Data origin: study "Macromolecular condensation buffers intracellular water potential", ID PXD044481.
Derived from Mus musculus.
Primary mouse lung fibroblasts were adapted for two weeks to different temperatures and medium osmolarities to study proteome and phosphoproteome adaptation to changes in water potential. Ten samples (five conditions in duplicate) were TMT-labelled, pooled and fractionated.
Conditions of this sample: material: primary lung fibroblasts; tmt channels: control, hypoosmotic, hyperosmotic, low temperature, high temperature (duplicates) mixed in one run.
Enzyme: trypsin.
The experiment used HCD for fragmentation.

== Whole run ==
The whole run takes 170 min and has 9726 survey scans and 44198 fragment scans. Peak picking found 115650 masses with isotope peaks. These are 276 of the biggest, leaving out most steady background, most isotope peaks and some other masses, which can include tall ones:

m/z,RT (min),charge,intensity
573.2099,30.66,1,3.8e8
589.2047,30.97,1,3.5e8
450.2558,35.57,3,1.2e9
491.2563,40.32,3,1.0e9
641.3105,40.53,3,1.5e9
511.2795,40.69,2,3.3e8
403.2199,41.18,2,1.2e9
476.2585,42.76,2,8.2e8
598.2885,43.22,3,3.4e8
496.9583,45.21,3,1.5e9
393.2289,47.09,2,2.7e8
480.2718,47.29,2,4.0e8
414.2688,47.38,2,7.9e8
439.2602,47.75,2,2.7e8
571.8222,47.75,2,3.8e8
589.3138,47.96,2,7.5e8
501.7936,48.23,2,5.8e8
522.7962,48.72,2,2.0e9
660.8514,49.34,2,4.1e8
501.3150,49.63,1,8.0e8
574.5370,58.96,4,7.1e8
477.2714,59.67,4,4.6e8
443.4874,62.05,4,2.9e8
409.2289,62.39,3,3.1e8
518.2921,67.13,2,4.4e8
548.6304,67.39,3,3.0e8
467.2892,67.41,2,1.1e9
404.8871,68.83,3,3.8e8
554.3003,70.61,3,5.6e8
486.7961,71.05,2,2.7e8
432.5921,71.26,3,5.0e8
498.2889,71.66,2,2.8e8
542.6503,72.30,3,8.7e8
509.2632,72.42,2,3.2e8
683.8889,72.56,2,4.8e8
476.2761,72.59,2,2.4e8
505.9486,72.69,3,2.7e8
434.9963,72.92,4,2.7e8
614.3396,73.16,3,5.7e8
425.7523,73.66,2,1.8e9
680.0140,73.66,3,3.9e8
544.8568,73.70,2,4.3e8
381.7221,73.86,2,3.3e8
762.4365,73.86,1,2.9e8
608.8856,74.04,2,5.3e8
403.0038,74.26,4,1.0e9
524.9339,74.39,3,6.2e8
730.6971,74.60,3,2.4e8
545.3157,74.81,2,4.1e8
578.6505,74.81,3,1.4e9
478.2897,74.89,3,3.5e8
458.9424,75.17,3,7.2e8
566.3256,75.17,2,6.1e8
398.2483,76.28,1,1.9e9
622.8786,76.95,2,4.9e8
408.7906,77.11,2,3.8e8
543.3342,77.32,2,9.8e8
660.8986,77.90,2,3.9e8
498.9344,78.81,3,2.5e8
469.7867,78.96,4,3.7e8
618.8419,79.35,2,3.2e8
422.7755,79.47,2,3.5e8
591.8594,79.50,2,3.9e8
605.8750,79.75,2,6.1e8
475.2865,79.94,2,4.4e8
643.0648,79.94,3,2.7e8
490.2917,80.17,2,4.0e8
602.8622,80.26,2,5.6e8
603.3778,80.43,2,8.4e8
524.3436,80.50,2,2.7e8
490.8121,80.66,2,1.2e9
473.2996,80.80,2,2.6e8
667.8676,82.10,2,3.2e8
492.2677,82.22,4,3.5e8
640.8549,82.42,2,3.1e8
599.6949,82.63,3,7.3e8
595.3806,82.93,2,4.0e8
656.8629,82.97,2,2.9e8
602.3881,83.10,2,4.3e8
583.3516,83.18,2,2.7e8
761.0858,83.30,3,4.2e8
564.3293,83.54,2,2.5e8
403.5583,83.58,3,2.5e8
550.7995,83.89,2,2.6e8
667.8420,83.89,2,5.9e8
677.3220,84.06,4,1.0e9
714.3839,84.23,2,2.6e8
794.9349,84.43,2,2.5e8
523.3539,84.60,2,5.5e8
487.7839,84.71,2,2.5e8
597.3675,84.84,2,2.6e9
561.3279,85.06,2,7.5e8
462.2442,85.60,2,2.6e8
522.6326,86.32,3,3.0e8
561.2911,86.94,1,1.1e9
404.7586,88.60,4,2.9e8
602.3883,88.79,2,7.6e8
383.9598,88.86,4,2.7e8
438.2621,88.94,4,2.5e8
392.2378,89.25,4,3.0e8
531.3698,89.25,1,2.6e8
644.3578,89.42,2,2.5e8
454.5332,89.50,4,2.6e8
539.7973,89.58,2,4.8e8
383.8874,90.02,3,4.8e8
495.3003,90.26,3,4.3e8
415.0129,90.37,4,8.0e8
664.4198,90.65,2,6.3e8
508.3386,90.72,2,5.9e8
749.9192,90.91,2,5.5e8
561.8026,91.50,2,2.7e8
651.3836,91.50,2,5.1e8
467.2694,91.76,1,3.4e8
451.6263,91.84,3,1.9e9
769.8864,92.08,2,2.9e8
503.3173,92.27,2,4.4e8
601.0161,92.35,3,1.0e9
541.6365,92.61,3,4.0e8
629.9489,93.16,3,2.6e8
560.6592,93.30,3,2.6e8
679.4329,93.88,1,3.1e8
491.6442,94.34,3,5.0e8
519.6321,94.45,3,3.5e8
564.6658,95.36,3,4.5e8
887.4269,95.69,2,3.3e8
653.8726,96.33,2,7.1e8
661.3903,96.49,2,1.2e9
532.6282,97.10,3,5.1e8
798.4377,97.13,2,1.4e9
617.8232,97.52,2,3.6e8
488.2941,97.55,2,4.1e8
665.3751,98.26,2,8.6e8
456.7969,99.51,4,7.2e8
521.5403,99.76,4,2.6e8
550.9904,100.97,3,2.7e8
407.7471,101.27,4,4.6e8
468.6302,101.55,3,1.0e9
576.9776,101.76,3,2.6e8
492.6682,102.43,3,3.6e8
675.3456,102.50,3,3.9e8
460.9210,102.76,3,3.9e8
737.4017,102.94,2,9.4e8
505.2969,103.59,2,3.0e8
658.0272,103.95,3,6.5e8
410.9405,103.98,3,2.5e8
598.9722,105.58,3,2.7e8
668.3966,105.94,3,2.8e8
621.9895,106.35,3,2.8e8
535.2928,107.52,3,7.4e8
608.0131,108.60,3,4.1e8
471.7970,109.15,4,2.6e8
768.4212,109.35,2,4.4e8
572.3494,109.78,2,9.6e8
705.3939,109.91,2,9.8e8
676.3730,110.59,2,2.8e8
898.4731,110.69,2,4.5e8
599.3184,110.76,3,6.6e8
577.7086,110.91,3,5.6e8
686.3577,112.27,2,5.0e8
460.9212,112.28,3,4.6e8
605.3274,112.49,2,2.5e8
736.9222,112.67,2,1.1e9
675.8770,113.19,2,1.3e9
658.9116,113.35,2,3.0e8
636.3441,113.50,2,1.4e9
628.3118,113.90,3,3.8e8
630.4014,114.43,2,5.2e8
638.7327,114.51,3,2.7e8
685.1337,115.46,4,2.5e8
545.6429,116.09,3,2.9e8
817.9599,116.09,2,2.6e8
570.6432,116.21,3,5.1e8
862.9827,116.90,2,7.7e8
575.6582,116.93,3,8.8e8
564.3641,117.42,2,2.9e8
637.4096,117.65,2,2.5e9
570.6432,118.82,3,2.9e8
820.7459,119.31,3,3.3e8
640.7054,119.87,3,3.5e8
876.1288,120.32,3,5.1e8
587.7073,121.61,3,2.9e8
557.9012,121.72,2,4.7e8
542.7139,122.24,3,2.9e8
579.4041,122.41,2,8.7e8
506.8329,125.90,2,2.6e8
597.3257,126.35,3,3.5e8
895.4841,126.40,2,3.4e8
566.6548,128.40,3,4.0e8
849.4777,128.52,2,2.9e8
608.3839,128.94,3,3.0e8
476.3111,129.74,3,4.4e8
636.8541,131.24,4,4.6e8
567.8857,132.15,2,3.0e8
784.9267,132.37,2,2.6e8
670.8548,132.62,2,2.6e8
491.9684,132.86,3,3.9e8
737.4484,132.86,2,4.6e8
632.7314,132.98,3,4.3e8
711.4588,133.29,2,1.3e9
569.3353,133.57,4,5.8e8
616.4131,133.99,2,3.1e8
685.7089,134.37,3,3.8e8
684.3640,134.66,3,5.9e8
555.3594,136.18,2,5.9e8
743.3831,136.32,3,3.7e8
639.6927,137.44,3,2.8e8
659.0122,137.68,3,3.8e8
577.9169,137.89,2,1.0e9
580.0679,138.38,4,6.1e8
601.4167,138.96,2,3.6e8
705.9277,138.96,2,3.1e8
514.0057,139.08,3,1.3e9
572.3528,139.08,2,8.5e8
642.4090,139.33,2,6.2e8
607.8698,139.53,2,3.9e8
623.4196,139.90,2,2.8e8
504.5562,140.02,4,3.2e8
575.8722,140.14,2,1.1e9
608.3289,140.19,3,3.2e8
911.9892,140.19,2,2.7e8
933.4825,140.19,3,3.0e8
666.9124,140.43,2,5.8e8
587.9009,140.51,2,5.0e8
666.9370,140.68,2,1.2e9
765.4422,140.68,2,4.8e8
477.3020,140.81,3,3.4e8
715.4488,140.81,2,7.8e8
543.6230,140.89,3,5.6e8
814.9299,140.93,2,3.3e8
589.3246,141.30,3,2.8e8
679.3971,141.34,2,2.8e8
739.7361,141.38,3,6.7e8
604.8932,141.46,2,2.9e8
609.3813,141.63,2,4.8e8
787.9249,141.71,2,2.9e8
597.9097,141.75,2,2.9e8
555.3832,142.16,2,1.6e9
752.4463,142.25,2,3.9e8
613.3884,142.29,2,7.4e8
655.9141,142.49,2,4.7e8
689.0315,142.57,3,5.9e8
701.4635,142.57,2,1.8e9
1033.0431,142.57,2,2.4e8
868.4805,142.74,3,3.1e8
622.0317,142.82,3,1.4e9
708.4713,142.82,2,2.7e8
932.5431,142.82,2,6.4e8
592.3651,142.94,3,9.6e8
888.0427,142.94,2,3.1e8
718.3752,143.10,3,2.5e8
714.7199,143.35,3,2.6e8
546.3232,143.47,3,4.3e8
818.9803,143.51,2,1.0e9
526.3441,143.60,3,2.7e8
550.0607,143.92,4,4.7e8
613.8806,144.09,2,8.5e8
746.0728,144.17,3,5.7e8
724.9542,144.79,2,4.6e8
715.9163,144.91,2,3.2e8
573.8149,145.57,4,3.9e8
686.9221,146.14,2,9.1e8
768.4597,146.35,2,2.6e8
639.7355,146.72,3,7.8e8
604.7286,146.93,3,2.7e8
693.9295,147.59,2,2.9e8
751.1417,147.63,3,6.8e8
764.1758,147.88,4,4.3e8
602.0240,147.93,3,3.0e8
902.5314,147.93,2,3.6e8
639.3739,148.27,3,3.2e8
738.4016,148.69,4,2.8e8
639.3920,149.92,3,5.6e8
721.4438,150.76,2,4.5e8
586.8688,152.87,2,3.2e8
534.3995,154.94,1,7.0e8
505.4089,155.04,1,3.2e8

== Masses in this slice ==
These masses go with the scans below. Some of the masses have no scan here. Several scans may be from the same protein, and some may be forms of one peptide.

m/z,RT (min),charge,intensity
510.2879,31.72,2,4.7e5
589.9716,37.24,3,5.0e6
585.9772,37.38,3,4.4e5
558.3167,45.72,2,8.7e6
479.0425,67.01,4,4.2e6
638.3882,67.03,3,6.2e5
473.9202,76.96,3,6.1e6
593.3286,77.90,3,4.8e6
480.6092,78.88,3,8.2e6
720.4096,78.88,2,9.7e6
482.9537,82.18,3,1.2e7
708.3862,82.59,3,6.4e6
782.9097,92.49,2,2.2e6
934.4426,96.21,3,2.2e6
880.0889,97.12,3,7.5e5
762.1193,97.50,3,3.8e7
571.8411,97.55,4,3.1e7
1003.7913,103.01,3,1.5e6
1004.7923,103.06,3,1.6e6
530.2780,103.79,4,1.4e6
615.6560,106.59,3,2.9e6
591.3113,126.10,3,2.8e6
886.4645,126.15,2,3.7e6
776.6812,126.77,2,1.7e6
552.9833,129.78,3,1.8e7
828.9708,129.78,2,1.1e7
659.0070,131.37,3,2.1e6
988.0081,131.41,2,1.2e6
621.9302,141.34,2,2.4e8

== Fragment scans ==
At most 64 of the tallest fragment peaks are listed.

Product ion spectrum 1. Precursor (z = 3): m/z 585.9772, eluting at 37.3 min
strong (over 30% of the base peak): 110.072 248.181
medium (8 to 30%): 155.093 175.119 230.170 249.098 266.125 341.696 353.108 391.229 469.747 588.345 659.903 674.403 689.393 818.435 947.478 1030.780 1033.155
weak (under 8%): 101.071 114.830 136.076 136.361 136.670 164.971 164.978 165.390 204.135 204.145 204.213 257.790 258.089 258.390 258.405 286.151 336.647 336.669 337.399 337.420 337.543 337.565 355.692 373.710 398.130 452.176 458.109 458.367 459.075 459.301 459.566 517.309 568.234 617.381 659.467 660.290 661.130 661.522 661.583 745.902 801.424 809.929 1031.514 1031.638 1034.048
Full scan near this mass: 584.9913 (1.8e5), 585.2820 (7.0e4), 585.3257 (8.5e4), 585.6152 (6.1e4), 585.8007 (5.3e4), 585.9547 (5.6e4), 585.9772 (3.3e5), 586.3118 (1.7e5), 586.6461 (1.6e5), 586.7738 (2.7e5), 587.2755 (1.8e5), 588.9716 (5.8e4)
Peptide call: (+229.16)-HQSQVEETATLQR
How sure: 99%
Fragment ions:
mz,ion
101.071,immonium Q
110.072,immonium H
175.119,y(1)
230.170,whole tag
286.151,y(2)-17
355.692,b(4)(2+)
469.747,b(6)(2+)
517.309,y(4)
588.345,y(5)
689.393,y(6)
818.435,y(7)
947.478,y(8)

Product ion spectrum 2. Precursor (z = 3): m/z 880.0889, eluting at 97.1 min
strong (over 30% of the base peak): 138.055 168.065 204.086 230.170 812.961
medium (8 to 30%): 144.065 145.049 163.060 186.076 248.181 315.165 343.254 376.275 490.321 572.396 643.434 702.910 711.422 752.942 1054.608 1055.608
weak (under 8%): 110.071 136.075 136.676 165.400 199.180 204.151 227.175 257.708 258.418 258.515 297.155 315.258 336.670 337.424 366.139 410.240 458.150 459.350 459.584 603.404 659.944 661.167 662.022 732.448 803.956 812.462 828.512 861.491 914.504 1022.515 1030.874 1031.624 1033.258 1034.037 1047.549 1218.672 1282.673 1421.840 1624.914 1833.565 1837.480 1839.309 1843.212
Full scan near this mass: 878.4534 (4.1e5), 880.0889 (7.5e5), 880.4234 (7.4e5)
Peptide call: (+229.16)-LFIEEAN(+1216.42)K(+229.16)
How sure: 90%
Fragment ions:
mz,ion
138.055,HexNAc fragment oxonium
144.065,HexNAc fragment oxonium
168.065,HexNAc-2H2O oxonium
186.076,HexNAc-H2O oxonium
204.086,HexNAc oxonium
230.170,whole tag
315.258,a(1)
343.254,b(1)
366.139,HexHexNAc oxonium
376.275,y(1)
490.321,b(2)
603.404,b(3)
711.422,Y0(2+)
732.448,b(4)
812.961,Y1(2+)
861.491,b(5)
1421.840,Y0
1624.914,Y1

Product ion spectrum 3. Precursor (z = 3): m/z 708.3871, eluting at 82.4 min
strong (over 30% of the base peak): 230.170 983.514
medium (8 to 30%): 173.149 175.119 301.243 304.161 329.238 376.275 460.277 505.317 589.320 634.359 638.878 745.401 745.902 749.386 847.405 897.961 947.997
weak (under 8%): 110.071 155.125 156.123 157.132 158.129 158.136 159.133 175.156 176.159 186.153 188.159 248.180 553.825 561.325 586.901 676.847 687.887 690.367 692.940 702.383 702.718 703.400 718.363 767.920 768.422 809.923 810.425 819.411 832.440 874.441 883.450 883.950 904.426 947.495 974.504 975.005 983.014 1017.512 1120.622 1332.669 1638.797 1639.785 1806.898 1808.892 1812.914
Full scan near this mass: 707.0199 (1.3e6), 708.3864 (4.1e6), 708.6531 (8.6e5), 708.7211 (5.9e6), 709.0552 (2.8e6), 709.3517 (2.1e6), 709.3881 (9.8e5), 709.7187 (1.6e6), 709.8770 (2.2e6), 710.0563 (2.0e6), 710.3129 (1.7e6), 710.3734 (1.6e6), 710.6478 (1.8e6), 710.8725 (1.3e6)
Peptide call: (+229.16)-VMEEEGLK(+229.16)DEEK(+229.16)
How sure: 99%
Fragment ions:
mz,ion
230.170,whole tag
301.243,a(1)
329.238,b(1)
376.275,y(1)
460.277,b(2)
505.317,y(2)
553.825,y(5)(2+)
561.325,a(3)
589.320,b(3)
634.359,y(3)
638.878,y(7)(2+)
687.887,b(8)(2+)
690.367,a(4)
702.383,precursor-18(3+)
702.718,precursor-17(3+)
703.400,y(8)(2+)
718.363,b(4)
745.401,b(9)(2+)
745.902,b(9)(2+) isotope
749.386,y(4)
767.920,y(9)(2+)
768.422,y(9)(2+) isotope
809.923,b(10)(2+)
810.425,b(10)(2+) isotope
819.411,a(5)
832.440,y(10)(2+)
847.405,b(5)
874.441,b(11)(2+)
897.961,y(11)(2+)
904.426,b(6)
1017.512,b(7)

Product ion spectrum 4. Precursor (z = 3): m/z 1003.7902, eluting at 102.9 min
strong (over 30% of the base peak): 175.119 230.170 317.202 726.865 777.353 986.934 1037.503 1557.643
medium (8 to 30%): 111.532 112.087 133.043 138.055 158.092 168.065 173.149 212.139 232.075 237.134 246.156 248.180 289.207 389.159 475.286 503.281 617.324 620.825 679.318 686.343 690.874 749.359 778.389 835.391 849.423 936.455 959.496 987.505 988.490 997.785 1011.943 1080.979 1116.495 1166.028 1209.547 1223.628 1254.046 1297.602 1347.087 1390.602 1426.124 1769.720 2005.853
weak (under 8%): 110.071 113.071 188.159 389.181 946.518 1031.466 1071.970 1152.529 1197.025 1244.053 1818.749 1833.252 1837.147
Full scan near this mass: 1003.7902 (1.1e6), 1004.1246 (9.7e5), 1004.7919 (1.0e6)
Peptide call: (+229.16)-SWNC(+57.02)PLPRPDGC(+57.02)MGDTSAVSSVC(+57.02)AR
How sure: 99%
Fragment ions:
mz,ion
112.087,immonium R-17
133.043,immonium C(cam)
158.092,y(1)-17
175.119,y(1)
230.170,whole tag
232.075,int(C(+57.02)A)
246.156,y(2)
289.207,a(1)
317.202,b(1)
389.159,y(3)-17
475.286,a(2)
503.281,b(2)
617.324,b(3)
620.825,b(8)(2+)
679.318,y(6)
726.865,b(10)(2+)
749.359,a(4)
777.353,b(4)
778.389,y(7)
835.391,b(12)(2+)
849.423,y(8)
936.455,y(9)
986.934,b(15)(2+)
997.785,precursor-18(3+)
1011.943,y(19)(2+)
1037.503,y(10)
1071.970,b(17)-18(2+)
1080.979,b(17)(2+)
1116.495,b(18)(2+)
1152.529,y(11)
1166.028,b(19)(2+)
1197.025,y(22)(2+)
1209.547,y(12)
1223.628,b(8)-17
1244.053,b(21)-18(2+)
1254.046,y(23)(2+)
1347.087,y(24)(2+)
1557.643,y(15)
1769.720,y(17)
2005.853,y(19)-17

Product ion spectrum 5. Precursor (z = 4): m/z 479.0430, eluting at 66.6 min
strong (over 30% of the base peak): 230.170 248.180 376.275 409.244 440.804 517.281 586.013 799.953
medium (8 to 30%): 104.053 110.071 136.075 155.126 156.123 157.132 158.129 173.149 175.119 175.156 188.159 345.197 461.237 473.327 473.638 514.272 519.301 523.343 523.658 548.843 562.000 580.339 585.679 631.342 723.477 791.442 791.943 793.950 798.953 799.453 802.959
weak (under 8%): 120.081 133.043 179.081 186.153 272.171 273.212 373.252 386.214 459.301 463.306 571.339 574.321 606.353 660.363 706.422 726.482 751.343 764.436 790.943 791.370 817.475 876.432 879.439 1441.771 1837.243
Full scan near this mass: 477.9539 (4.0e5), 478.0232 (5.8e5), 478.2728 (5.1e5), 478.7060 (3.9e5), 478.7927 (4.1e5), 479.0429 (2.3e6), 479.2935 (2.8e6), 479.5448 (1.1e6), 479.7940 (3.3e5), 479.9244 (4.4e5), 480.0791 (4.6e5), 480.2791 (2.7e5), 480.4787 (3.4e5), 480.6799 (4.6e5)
Peptide call: (+229.16)-DK(+229.16)DTDK(+229.16)FK(+229.16)
How sure: 99%
Fragment ions:
mz,ion
120.081,immonium F
230.170,whole tag
345.197,b(1)
376.275,y(1)
409.244,b(3)(2+)
440.804,y(3)(2+)
517.281,b(5)(2+)
523.343,y(2)
523.658,y(7)(3+)
548.843,y(5)(2+)
606.353,y(6)(2+)
817.475,b(3)

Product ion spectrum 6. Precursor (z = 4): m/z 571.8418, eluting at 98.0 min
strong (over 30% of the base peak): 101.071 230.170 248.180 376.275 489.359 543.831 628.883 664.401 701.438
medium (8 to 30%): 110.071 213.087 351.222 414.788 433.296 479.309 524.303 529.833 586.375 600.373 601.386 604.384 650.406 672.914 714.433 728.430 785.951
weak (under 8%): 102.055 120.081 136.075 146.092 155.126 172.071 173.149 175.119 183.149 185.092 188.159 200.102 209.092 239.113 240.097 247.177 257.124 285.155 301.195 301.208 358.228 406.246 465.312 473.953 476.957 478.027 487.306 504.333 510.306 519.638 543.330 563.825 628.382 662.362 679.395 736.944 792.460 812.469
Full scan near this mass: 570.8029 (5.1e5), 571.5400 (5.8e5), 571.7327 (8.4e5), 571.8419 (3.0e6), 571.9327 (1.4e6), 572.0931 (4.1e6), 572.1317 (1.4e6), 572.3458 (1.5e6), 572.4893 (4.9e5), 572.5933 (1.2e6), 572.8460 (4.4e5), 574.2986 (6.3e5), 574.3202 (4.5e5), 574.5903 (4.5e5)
Peptide call: (+229.16)-QLK(+229.16)EELGAQQPDLK(+229.16)
How sure: 99%
Fragment ions:
mz,ion
101.071,immonium Q
102.055,immonium E
185.092,int(PD-28)
200.102,int(AQ)
213.087,int(PD)
230.170,whole tag
257.124,int(QQ)
351.222,y(4)(2+)
358.228,b(1)
376.275,y(1)
406.246,y(5)-18(2+)
414.788,b(3)(2+)
479.309,b(4)(2+)
487.306,int(K(+229.16)E)
489.359,y(2)
543.831,b(5)(2+)
586.375,y(3)-18
600.373,b(6)(2+)
604.384,y(3)
628.883,b(7)(2+)
664.401,b(8)(2+)
701.438,y(4)
728.430,b(9)(2+)
792.460,b(10)(2+)
812.469,y(5)-17

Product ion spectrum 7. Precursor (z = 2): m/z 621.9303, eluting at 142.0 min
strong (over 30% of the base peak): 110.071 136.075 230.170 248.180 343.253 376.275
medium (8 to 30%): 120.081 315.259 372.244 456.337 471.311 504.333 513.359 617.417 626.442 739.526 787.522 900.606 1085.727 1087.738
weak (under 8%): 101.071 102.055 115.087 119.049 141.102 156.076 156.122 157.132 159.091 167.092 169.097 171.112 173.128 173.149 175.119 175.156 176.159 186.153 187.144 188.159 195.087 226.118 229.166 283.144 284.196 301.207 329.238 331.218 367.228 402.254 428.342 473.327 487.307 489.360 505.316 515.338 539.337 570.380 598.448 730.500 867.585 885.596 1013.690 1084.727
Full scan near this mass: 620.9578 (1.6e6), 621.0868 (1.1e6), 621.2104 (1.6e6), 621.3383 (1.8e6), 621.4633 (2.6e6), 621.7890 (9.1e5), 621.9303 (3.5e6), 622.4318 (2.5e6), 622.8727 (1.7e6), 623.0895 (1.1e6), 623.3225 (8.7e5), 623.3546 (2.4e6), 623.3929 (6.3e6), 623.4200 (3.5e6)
Peptide call: (+229.16)-LLGLLQK(+229.16)
How sure: 80%
Alternative assignments: (+229.16)-LLGILQK(+229.16) 15%
Leucine and isoleucine cannot be told apart here.
Fragment ions under the best match:
mz,ion
101.071,immonium Q
230.170,whole tag
284.196,int(LGL)
315.259,a(1)
343.253,b(1)
376.275,y(1)
428.342,a(2)
456.337,b(2)
487.307,y(2)-17
504.333,y(2)
513.359,b(3)
598.448,a(4)
617.417,y(3)
626.442,b(4)
730.500,y(4)
739.526,b(5)
787.522,y(5)
867.585,b(6)
900.606,y(6)

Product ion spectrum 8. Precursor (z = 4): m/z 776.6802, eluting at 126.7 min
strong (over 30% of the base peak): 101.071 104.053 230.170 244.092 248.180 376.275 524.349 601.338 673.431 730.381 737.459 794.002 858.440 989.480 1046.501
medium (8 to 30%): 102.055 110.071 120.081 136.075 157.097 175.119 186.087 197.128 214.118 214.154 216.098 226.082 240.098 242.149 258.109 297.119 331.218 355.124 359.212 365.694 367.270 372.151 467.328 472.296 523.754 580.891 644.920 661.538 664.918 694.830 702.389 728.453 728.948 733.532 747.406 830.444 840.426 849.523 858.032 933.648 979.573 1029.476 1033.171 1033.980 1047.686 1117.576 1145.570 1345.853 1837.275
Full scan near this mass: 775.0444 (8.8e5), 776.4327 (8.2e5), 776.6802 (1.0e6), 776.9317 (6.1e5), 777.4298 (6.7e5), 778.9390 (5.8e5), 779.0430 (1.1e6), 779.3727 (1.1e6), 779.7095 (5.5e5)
Peptide call: (+229.16)-ELEEQMGVNEQLQGQLNSLK(+229.16)K(+229.16) picked at isotope +1
How sure: 99%
Fragment ions:
mz,ion
101.071,immonium Q
102.055,immonium E
104.053,immonium M
157.097,int(GV)
186.087,int(QG)
214.118,int(VN)
214.154,int(QL-28)
216.098,int(NE-28)
226.082,int(NE-18)
230.170,whole tag
240.098,int(EQ-18)
242.149,int(QL)
244.092,int(NE)
258.109,int(EQ)
331.218,a(1)
359.212,b(1)
367.270,y(2)(2+)
372.151,int(NEQ)
376.275,y(1)
467.328,y(4)(2+)
472.296,b(2)
524.349,y(5)(2+)
580.891,y(6)(2+)
601.338,b(3)
644.920,y(7)(2+)
664.918,y(8)-17(2+)
673.431,y(8)(2+)
702.389,a(4)
728.453,y(9)-18(2+)
728.948,y(9)-17(2+)
730.381,b(4)
733.532,y(2)
737.459,y(9)(2+)
794.002,y(10)(2+)
830.444,a(5)
840.426,b(5)-18
849.523,y(11)-17(2+)
858.032,y(11)(2+)
858.440,b(5)
933.648,y(4)
979.573,y(13)(2+)
989.480,b(6)
1029.476,b(7)-17
1046.501,b(7)
1047.686,y(5)
1117.576,a(8)
1145.570,b(8)
1345.853,y(8)

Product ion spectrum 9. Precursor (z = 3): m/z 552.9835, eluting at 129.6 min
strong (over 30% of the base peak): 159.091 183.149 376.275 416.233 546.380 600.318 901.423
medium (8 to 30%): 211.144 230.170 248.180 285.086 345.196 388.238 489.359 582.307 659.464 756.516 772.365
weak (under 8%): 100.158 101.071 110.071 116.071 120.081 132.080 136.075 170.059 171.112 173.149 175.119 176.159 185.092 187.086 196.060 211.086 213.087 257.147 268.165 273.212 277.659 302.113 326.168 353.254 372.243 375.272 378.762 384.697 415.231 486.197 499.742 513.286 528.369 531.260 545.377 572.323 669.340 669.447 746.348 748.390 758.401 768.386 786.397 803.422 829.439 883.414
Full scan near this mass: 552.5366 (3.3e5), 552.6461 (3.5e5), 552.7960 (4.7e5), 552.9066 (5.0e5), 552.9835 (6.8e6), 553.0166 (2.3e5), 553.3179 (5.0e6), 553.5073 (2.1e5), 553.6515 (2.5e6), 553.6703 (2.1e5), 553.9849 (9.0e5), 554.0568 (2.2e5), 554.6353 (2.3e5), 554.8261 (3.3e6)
Peptide call: (+229.16)-DAPSWDPIGLK(+229.16)
How sure: 99%
Fragment ions:
mz,ion
159.091,immonium W
171.112,int(IG)
183.149,int(PI-28)
185.092,int(PS)
211.144,int(PI)
213.087,int(DP)
230.170,whole tag
268.165,int(PIG)
302.113,int(WD)
326.168,int(DPI)
345.196,b(1)
376.275,y(1)
378.762,y(5)(2+)
388.238,a(2)
416.233,b(2)
486.197,int(PSWD)
489.359,y(2)
513.286,b(3)
528.369,y(3)-18
546.380,y(3)
572.323,a(4)
582.307,b(4)-18
600.318,b(4)
659.464,y(4)
756.516,y(5)
758.401,a(5)
768.386,b(5)-18
786.397,b(5)
883.414,b(6)-18
901.423,b(6)

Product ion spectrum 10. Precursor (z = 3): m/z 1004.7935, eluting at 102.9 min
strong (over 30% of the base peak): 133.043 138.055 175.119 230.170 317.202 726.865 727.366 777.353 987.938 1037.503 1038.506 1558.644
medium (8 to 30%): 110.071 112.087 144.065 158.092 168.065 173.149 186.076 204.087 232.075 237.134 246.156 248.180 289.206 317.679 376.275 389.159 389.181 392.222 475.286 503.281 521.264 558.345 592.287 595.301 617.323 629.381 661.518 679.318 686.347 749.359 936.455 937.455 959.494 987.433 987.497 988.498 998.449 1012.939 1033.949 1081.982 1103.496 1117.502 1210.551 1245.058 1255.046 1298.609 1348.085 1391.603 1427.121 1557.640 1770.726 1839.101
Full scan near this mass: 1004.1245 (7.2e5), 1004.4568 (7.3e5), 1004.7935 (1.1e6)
Peptide call: (+229.16)-SWNC(+57.02)PLPRPDGC(+57.02)MGDTSAVSSVC(+57.02)AR picked at isotope +3
How sure: 99%
Fragment ions:
mz,ion
112.087,immonium R-17
133.043,immonium C(cam)
158.092,y(1)-17
175.119,y(1)
230.170,whole tag
246.156,y(2)
289.206,a(1)
317.202,b(1)
389.159,y(3)-17
475.286,a(2)
503.281,b(2)
592.287,y(5)
617.323,b(3)
679.318,y(6)
726.865,b(10)(2+)
727.366,b(10)(2+) isotope
749.359,a(4)
777.353,b(4)
936.455,y(9)
937.455,y(9) isotope
959.494,a(6)
987.497,b(6)
988.498,b(6) isotope
1037.503,y(10)
1038.506,y(10) isotope
1557.640,y(15)
1558.644,y(15) isotope

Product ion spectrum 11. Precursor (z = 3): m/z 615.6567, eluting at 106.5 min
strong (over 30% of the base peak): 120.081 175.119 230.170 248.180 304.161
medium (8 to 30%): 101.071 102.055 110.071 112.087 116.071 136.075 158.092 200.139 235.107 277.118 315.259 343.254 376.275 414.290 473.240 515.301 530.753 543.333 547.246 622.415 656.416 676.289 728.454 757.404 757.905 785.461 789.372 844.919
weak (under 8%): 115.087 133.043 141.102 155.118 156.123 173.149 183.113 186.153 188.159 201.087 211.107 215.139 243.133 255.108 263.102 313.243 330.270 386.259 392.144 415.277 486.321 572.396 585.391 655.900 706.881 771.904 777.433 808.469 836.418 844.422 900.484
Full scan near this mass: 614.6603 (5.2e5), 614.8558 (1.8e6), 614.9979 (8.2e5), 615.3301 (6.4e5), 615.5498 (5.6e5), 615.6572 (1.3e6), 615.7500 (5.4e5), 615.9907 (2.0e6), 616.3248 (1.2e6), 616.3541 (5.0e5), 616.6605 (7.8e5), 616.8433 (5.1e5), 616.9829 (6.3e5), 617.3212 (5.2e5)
Peptide call: (+229.16)-IAELEDRLENEER
How sure: 99%
Fragment ions:
mz,ion
102.055,immonium E
112.087,immonium R-17
158.092,y(1)-17
175.119,y(1)
230.170,whole tag
304.161,y(2)
315.259,a(1)
343.254,b(1)
414.290,b(2)
473.240,y(7)(2+)
530.753,y(8)(2+)
543.333,b(3)
547.246,y(4)
656.416,b(4)
676.289,y(5)
706.881,b(10)(2+)
785.461,b(5)
789.372,y(6)
900.484,b(6)

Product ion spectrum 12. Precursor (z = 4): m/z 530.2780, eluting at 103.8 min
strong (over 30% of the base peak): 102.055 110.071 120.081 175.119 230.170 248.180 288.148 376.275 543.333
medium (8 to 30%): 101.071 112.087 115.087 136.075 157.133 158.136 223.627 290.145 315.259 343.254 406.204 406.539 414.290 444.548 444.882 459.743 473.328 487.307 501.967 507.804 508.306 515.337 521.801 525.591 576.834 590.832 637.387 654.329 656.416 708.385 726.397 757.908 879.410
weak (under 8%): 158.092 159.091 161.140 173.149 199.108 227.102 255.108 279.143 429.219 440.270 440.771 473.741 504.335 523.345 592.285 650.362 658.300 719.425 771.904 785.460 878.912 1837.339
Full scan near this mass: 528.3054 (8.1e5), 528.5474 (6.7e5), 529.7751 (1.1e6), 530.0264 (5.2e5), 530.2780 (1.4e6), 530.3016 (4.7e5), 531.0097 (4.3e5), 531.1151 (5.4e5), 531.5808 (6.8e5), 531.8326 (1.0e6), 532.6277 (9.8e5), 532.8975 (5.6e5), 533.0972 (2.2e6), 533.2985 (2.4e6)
Peptide call: (+229.16)-IAELEDRLENEERDR picked at isotope +2
How sure: 99%
Fragment ions:
mz,ion
102.055,immonium E
112.087,immonium R-17
158.092,y(1)-17
175.119,y(1)
223.627,y(3)(2+)
230.170,whole tag
279.143,y(4)-18(2+)
288.148,y(4)(2+)
290.145,y(2)
315.259,a(1)
343.254,b(1)
406.204,y(9)(3+)
406.539,y(9)(3+) isotope
414.290,b(2)
429.219,y(3)-17
444.548,y(10)(3+)
444.882,y(10)(3+) isotope
515.337,a(3)
543.333,b(3)
656.416,b(4)
785.460,b(5)
878.912,y(14)-17(2+)
879.410,y(14)-17(2+) isotope

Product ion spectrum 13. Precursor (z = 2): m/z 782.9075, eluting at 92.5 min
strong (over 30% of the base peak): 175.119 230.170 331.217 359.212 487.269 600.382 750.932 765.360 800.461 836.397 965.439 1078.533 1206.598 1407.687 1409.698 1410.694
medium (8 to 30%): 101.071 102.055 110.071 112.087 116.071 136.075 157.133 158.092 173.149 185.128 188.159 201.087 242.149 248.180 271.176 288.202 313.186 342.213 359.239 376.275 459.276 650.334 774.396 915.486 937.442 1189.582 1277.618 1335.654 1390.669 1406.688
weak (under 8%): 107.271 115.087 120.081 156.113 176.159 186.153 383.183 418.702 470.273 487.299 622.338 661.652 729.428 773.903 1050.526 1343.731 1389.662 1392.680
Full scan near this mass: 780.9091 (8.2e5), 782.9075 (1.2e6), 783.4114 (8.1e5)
Peptide call: (+229.16)-EQYDAELQALR
How sure: 99%
Fragment ions:
mz,ion
101.071,immonium Q
102.055,immonium E
112.087,immonium R-17
136.075,immonium Y
157.133,int(AL-28)
158.092,y(1)-17
175.119,y(1)
185.128,int(AL)
201.087,int(AE)
230.170,whole tag
242.149,int(LQ)
271.176,y(2)-17
288.202,y(2)
313.186,int(LQA)
331.217,a(1)
342.213,y(3)-17
359.212,b(1)
359.239,y(3)
459.276,a(2)
470.273,y(4)-17
487.269,b(2)
487.299,y(4)
600.382,y(5)
622.338,a(3)
650.334,b(3)
729.428,y(6)
765.360,b(4)
773.903,precursor-18(2+)
774.396,precursor-17(2+)
800.461,y(7)
836.397,b(5)
915.486,y(8)
937.442,a(6)
965.439,b(6)
1050.526,a(7)
1078.533,b(7)
1189.582,y(10)-17
1277.618,b(9)

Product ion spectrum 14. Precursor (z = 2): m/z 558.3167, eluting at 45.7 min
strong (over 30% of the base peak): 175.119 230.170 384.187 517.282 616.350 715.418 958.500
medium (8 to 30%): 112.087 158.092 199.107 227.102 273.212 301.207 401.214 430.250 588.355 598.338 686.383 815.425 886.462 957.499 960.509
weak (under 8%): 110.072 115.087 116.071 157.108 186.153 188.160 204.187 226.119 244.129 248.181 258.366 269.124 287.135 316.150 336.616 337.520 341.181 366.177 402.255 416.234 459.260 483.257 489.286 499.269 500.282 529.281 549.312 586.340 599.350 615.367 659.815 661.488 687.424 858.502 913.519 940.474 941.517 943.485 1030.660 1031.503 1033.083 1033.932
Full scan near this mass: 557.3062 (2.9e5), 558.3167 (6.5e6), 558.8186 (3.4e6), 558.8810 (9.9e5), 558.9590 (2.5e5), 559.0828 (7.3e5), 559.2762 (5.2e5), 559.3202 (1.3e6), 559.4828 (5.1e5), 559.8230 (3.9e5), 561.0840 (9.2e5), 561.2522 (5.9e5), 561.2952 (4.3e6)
Peptide call: (+229.16)-AESVVPER
How sure: 99%
Fragment ions:
mz,ion
112.087,immonium R-17
157.108,y(1)-18
158.092,y(1)-17
175.119,y(1)
199.107,int(PE-28)
227.102,int(PE)
230.170,whole tag
273.212,a(1)
287.135,y(2)-17
301.207,b(1)
316.150,int(ESV)
384.187,y(3)-17
401.214,y(3)
402.255,a(2)
430.250,b(2)
483.257,y(4)-17
489.286,a(3)
499.269,b(3)-18
500.282,y(4)
517.282,b(3)
549.312,precursor-18(2+)
588.355,a(4)
598.338,b(4)-18
599.350,y(5)
616.350,b(4)
686.383,y(6)
687.424,a(5)
715.418,b(5)
815.425,y(7)
913.519,a(7)
941.517,b(7)

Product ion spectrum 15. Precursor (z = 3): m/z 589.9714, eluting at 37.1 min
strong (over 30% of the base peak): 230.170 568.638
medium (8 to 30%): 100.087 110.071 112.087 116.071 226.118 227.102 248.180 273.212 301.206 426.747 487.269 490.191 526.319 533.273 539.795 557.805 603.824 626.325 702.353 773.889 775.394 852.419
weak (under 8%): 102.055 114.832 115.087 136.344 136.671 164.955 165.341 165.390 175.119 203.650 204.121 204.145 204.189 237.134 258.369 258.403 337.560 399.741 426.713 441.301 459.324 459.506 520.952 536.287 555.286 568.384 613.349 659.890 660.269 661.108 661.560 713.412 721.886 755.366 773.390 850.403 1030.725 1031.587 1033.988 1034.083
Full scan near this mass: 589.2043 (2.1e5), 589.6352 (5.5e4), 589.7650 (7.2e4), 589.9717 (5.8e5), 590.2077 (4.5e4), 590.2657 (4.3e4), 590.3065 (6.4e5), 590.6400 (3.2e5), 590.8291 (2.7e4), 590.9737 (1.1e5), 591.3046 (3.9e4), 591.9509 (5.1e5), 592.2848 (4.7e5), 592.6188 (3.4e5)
Peptide call: (+229.16)-APQSM(+15.99)RPEAGPREP
How sure: 99%
Fragment ions:
mz,ion
102.055,immonium E
112.087,immonium R-17
116.071,y(1)
226.118,int(AGP)
227.102,y(2)-18
230.170,whole tag
273.212,a(1)
301.206,b(1)
426.713,y(8)(2+)
526.319,b(3)
555.286,y(5)
568.638,precursor-64(3+)
613.349,b(4)
626.325,y(6)
755.366,y(7)
852.419,y(8)

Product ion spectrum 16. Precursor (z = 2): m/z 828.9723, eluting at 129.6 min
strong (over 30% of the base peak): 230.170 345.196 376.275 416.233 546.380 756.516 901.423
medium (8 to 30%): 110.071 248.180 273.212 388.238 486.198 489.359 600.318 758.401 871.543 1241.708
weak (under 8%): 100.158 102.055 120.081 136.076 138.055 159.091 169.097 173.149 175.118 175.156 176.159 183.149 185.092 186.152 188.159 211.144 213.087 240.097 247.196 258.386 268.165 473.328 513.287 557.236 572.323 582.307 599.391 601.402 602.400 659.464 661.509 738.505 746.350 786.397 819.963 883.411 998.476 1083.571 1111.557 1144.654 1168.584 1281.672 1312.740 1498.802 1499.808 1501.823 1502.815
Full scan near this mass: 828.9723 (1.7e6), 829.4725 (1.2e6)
The same neutral mass as scan 9, in a different charge state and at about the same time. The peaks in common include scan 9's b(4), b(5), b(6), y(1), y(2), y(3), y(4) and y(5).
Peptide call: (+229.16)-DAPSWDPIGLK(+229.16)
How sure: 99%
Fragment ions:
mz,ion
159.091,immonium W
169.097,int(AP)
183.149,int(PI-28)
185.092,int(PS)
211.144,int(PI)
213.087,int(DP)
230.170,whole tag
268.165,int(PIG)
345.196,b(1)
376.275,y(1)
388.238,a(2)
416.233,b(2)
486.198,int(PSWD)
489.359,y(2)
513.287,b(3)
546.380,y(3)
572.323,a(4)
582.307,b(4)-18
600.318,b(4)
659.464,y(4)
756.516,y(5)
758.401,a(5)
786.397,b(5)
819.963,precursor-18(2+)
871.543,y(6)
883.411,b(6)-18
901.423,b(6)
998.476,b(7)
1083.571,a(8)
1111.557,b(8)
1144.654,y(8)
1168.584,b(9)
1241.708,y(9)
1281.672,b(10)
1312.740,y(10)

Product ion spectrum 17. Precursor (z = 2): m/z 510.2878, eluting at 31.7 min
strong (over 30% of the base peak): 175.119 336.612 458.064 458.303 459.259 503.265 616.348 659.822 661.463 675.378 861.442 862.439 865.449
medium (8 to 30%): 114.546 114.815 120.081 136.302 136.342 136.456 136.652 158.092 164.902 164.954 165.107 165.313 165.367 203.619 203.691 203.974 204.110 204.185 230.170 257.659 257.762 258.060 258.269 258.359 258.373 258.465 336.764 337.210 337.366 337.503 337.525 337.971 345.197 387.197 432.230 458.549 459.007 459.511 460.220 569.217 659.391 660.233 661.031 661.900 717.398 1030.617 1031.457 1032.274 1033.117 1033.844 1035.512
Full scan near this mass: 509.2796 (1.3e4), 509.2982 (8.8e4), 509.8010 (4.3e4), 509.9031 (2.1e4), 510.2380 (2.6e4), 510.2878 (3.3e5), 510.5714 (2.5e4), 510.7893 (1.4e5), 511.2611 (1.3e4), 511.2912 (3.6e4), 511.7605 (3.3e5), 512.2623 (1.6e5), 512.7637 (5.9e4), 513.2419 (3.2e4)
Peptide call: (+229.16)-DSAITQR
How sure: 98%
Fragment ions:
mz,ion
158.092,y(1)-17
175.119,y(1)
230.170,whole tag
345.197,b(1)
387.197,y(3)-17
432.230,b(2)
503.265,b(3)
616.348,b(4)
675.378,y(6)
717.398,b(5)

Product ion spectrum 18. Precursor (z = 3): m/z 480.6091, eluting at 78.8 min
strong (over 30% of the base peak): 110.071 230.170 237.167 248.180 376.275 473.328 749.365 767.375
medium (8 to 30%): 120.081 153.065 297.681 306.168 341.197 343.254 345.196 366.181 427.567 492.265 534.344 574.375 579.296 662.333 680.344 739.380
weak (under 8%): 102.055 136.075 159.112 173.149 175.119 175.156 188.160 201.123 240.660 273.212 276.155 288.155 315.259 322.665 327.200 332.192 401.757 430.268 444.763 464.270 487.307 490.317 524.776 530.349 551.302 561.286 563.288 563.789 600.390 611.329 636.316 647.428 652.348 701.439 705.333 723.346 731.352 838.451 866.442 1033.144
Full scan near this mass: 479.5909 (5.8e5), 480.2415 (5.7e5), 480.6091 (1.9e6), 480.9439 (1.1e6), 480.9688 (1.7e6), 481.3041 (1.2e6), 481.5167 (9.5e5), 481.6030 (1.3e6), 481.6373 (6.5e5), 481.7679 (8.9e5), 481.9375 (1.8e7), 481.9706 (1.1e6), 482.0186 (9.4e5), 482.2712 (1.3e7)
Peptide call: (+229.16)-DFSTSVTPK(+229.16)
How sure: 99%
Fragment ions:
mz,ion
120.081,immonium F
201.123,int(VT)
230.170,whole tag
237.167,y(2)(2+)
288.155,int(TSV)
345.196,b(1)
376.275,y(1)
464.270,a(2)
473.328,y(2)
492.265,b(2)
551.302,a(3)
561.286,b(3)-18
574.375,y(3)
579.296,b(3)
652.348,a(4)
662.333,b(4)-18
680.344,b(4)
739.380,a(5)
749.365,b(5)-18
767.375,b(5)
838.451,a(6)
866.442,b(6)

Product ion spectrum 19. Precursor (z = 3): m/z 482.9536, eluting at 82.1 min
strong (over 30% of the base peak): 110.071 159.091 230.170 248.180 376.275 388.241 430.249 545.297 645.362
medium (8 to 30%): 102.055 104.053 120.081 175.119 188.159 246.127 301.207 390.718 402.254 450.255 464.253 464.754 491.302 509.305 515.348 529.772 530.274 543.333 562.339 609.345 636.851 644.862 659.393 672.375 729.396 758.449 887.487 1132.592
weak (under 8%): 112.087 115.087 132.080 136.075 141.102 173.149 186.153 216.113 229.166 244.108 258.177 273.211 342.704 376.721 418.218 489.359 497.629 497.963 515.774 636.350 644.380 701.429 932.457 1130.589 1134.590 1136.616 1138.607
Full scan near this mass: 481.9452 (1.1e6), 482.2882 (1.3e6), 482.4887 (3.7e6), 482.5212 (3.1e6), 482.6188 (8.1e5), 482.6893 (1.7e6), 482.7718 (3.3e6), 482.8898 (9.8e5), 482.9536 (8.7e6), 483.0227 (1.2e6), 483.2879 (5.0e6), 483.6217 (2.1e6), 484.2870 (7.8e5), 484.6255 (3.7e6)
Peptide call: (+229.16)-AELEGWRK(+229.16)
How sure: 99%
Fragment ions:
mz,ion
102.055,immonium E
112.087,immonium R-17
159.091,immonium W
230.170,whole tag
258.177,y(2)-17(2+)
273.211,a(1)
301.207,b(1)
376.275,y(1)
388.241,y(4)(2+)
402.254,a(2)
430.249,b(2)
509.305,y(6)(2+)
543.333,b(3)
644.380,a(4)
672.375,b(4)
701.429,y(3)-17
729.396,b(5)
758.449,y(4)-17
887.487,y(5)-17

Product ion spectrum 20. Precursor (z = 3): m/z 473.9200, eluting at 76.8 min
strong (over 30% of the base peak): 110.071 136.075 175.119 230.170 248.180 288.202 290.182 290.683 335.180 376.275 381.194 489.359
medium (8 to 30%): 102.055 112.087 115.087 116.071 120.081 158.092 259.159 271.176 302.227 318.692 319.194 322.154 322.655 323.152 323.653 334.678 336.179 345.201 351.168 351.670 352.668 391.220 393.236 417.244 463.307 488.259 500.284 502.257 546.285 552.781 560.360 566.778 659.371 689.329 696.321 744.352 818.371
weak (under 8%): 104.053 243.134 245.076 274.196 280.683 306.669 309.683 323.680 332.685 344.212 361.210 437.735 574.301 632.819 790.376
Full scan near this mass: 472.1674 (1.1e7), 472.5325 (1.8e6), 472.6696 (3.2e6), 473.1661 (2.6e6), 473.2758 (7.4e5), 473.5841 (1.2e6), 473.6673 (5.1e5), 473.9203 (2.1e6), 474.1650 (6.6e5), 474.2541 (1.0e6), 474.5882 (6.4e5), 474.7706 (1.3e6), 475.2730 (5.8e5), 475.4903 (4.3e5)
Peptide call: (+229.16)-MREDLEELR
How sure: 99%
Fragment ions:
mz,ion
102.055,immonium E
104.053,immonium M
112.087,immonium R-17
158.092,y(1)-17
175.119,y(1)
230.170,whole tag
259.159,b(2)(2+)
271.176,y(2)-17
288.202,y(2)
323.680,b(3)(2+)
361.210,b(1)
381.194,b(4)(2+)
417.244,y(3)
437.735,b(5)(2+)
500.284,b(2)-17
502.257,b(6)(2+)
546.285,y(4)
566.778,b(7)(2+)
659.371,y(5)
744.352,b(4)-17

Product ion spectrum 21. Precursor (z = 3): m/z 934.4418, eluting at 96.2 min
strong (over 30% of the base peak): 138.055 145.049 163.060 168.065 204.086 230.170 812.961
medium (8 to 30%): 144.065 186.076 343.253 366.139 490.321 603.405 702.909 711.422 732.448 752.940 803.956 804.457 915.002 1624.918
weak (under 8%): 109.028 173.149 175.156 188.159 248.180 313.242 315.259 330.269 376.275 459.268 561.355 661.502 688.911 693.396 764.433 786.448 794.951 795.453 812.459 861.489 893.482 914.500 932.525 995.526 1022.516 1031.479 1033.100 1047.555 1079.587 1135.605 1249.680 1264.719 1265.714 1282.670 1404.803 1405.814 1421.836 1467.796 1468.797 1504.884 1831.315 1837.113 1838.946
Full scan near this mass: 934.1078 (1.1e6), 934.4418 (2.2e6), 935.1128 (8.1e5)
Peptide call: (+229.16)-LFIEEAN(+1378.48)K(+229.16) picked at isotope +1
How sure: 90%
Fragment ions:
mz,ion
138.055,HexNAc fragment oxonium
144.065,HexNAc fragment oxonium
168.065,HexNAc-2H2O oxonium
186.076,HexNAc-H2O oxonium
204.086,HexNAc oxonium
230.170,whole tag
315.259,a(1)
343.253,b(1)
366.139,HexHexNAc oxonium
376.275,y(1)
490.321,b(2)
561.355,y(3)
603.405,b(3)
711.422,Y0(2+)
732.448,b(4)
812.961,Y1(2+)
861.489,b(5)
932.525,b(6)
995.526,Y3(2+)
1079.587,y(7)
1421.836,Y0
1624.918,Y1

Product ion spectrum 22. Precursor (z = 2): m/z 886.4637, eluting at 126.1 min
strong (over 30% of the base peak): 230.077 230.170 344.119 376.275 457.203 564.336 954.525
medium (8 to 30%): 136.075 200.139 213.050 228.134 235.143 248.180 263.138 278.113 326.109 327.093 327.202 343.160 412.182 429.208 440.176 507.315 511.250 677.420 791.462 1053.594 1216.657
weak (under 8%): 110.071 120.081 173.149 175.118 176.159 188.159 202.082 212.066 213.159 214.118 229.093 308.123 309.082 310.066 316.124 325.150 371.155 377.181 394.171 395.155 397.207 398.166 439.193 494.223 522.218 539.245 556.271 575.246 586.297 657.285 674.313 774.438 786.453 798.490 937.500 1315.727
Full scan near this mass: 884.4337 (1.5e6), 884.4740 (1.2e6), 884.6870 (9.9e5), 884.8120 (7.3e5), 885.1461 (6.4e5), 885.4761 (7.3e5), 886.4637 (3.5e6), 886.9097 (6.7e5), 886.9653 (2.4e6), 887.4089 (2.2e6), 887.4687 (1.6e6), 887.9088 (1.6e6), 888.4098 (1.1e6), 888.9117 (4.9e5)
Peptide call: NDNLVYVYNLGMK(+229.16)
How sure: 99%
Fragment ions:
mz,ion
136.075,immonium Y
200.139,int(NL-28)
202.082,a(2)
212.066,b(2)-18
213.050,b(2)-17
213.159,int(LV)
228.134,int(NL)
230.077,b(2)
230.170,whole tag
235.143,int(VY-28)
263.138,int(VY)
278.113,int(YN)
316.124,a(3)
326.109,b(3)-18
327.093,b(3)-17
327.202,int(NLV)
343.160,int(DNL)
344.119,b(3)
376.275,y(1)
377.181,int(VYN)
429.208,a(4)
439.193,b(4)-18
440.176,b(4)-17
457.203,b(4)
507.315,y(2)
539.245,b(5)-17
556.271,b(5)
564.336,y(3)
677.420,y(4)
774.438,y(5)-17
791.462,y(5)
937.500,y(6)-17
954.525,y(6)
1053.594,y(7)
1216.657,y(8)
1315.727,y(9)

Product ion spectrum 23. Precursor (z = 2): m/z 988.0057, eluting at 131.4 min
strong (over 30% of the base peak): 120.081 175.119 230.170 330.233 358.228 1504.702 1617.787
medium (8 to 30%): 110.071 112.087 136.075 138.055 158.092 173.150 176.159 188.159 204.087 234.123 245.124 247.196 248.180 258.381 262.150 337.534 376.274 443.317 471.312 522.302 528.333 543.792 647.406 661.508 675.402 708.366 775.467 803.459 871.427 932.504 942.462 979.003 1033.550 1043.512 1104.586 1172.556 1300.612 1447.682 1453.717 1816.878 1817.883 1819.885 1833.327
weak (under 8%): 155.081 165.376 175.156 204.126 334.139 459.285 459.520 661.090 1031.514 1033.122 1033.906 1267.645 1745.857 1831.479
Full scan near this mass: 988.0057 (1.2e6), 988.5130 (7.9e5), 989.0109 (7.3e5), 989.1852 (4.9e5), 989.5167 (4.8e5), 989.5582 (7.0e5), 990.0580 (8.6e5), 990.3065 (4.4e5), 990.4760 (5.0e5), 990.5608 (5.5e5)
Peptide call: (+229.16)-QLGFQETAYGEFLSR
How sure: 99%
Fragment ions:
mz,ion
112.087,immonium R-17
120.081,immonium F
136.075,immonium Y
158.092,y(1)-17
175.119,y(1)
230.170,whole tag
245.124,y(2)-17
262.150,y(2)
330.233,a(1)
334.139,int(GEF)
358.228,b(1)
443.317,a(2)
471.312,b(2)
522.302,y(4)
528.333,b(3)
647.406,a(4)
675.402,b(4)
708.366,y(6)
775.467,a(5)
803.459,b(5)
871.427,y(7)
932.504,b(6)
942.462,y(8)
979.003,precursor-18(2+)
1033.550,b(7)
1043.512,y(9)
1104.586,b(8)
1172.556,y(10)
1267.645,b(9)
1300.612,y(11)
1447.682,y(12)
1453.717,b(11)
1504.702,y(13)
1617.787,y(14)

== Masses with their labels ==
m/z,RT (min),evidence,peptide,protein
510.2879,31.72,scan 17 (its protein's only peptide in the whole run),(+229.16)-DSAITQR,Osgep (rests on one peptide)
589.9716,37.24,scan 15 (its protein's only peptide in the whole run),(+229.16)-APQSM(+15.99)RPEAGPREP,Vwa1 (rests on one peptide)
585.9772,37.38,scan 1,(+229.16)-HQSQVEETATLQR,Cgnl1
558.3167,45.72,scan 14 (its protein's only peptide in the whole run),(+229.16)-AESVVPER,Mvd (rests on one peptide)
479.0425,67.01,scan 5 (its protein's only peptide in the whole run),(+229.16)-DK(+229.16)DTDK(+229.16)FK(+229.16),Eif4h (rests on one peptide)
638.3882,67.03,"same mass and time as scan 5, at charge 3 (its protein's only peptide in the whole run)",(+229.16)-DK(+229.16)DTDK(+229.16)FK(+229.16),Eif4h (rests on one peptide)
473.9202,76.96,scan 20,(+229.16)-MREDLEELR,Cgnl1
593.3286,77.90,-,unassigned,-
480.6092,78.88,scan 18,(+229.16)-DFSTSVTPK(+229.16),Lama4
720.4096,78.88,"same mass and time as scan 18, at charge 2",(+229.16)-DFSTSVTPK(+229.16),Lama4
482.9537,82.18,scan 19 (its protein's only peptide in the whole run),(+229.16)-AELEGWRK(+229.16),Slmap (rests on one peptide)
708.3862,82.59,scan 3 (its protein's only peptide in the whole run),(+229.16)-VMEEEGLK(+229.16)DEEK(+229.16),Stk38 (rests on one peptide)
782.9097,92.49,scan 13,(+229.16)-EQYDAELQALR,Cgnl1
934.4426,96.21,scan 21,(+229.16)-LFIEEAN(+1378.48)K(+229.16) picked at isotope +1,Lama4
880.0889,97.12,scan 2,(+229.16)-LFIEEAN(+1216.42)K(+229.16),Lama4
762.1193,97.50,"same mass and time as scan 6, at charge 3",(+229.16)-QLK(+229.16)EELGAQQPDLK(+229.16),Spr
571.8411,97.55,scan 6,(+229.16)-QLK(+229.16)EELGAQQPDLK(+229.16),Spr
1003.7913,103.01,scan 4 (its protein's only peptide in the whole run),(+229.16)-SWNC(+57.02)PLPRPDGC(+57.02)MGDTSAVSSVC(+57.02)AR,Nat9 (rests on one peptide)
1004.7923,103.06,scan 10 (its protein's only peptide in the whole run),(+229.16)-SWNC(+57.02)PLPRPDGC(+57.02)MGDTSAVSSVC(+57.02)AR picked at isotope +3,Nat9 (rests on one peptide)
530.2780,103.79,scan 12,(+229.16)-IAELEDRLENEERDR picked at isotope +2,Cgnl1
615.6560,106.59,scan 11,(+229.16)-IAELEDRLENEER,Cgnl1
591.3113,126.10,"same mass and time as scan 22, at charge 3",NDNLVYVYNLGMK(+229.16),Lama4
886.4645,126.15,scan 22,NDNLVYVYNLGMK(+229.16),Lama4
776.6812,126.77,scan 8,(+229.16)-ELEEQMGVNEQLQGQLNSLK(+229.16)K(+229.16) picked at isotope +1,Cgnl1
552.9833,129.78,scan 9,(+229.16)-DAPSWDPIGLK(+229.16),Lama4
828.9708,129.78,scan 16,(+229.16)-DAPSWDPIGLK(+229.16),Lama4
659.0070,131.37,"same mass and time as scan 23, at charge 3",(+229.16)-QLGFQETAYGEFLSR,Gapvd1
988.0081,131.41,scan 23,(+229.16)-QLGFQETAYGEFLSR,Gapvd1
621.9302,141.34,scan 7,(+229.16)-LLGLLQK(+229.16) (I or L uncertain),Spr

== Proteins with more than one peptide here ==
- Scans 1, 8, 11, 12, 13 and 20: 6 peptides of Cingulin-like protein 1 (Cgnl1, Q6AW69). These scans cover residues 643-651, 654-666, 779-789, 1151-1165 and 1231-1251 of its 1297 residues.
- Scans 2, 9, 16, 18, 21 and 22: 4 peptides of Laminin subunit alpha-4 (Lama4, P97927). These scans cover residues 729-736, 896-908, 1428-1438 and 1708-1716 of its 1816 residues.
- Scans 6 and 7: 2 peptides of Sepiapterin reductase (Spr, Q64105). These scans cover residues 50-63 and 242-248 of its 261 residues.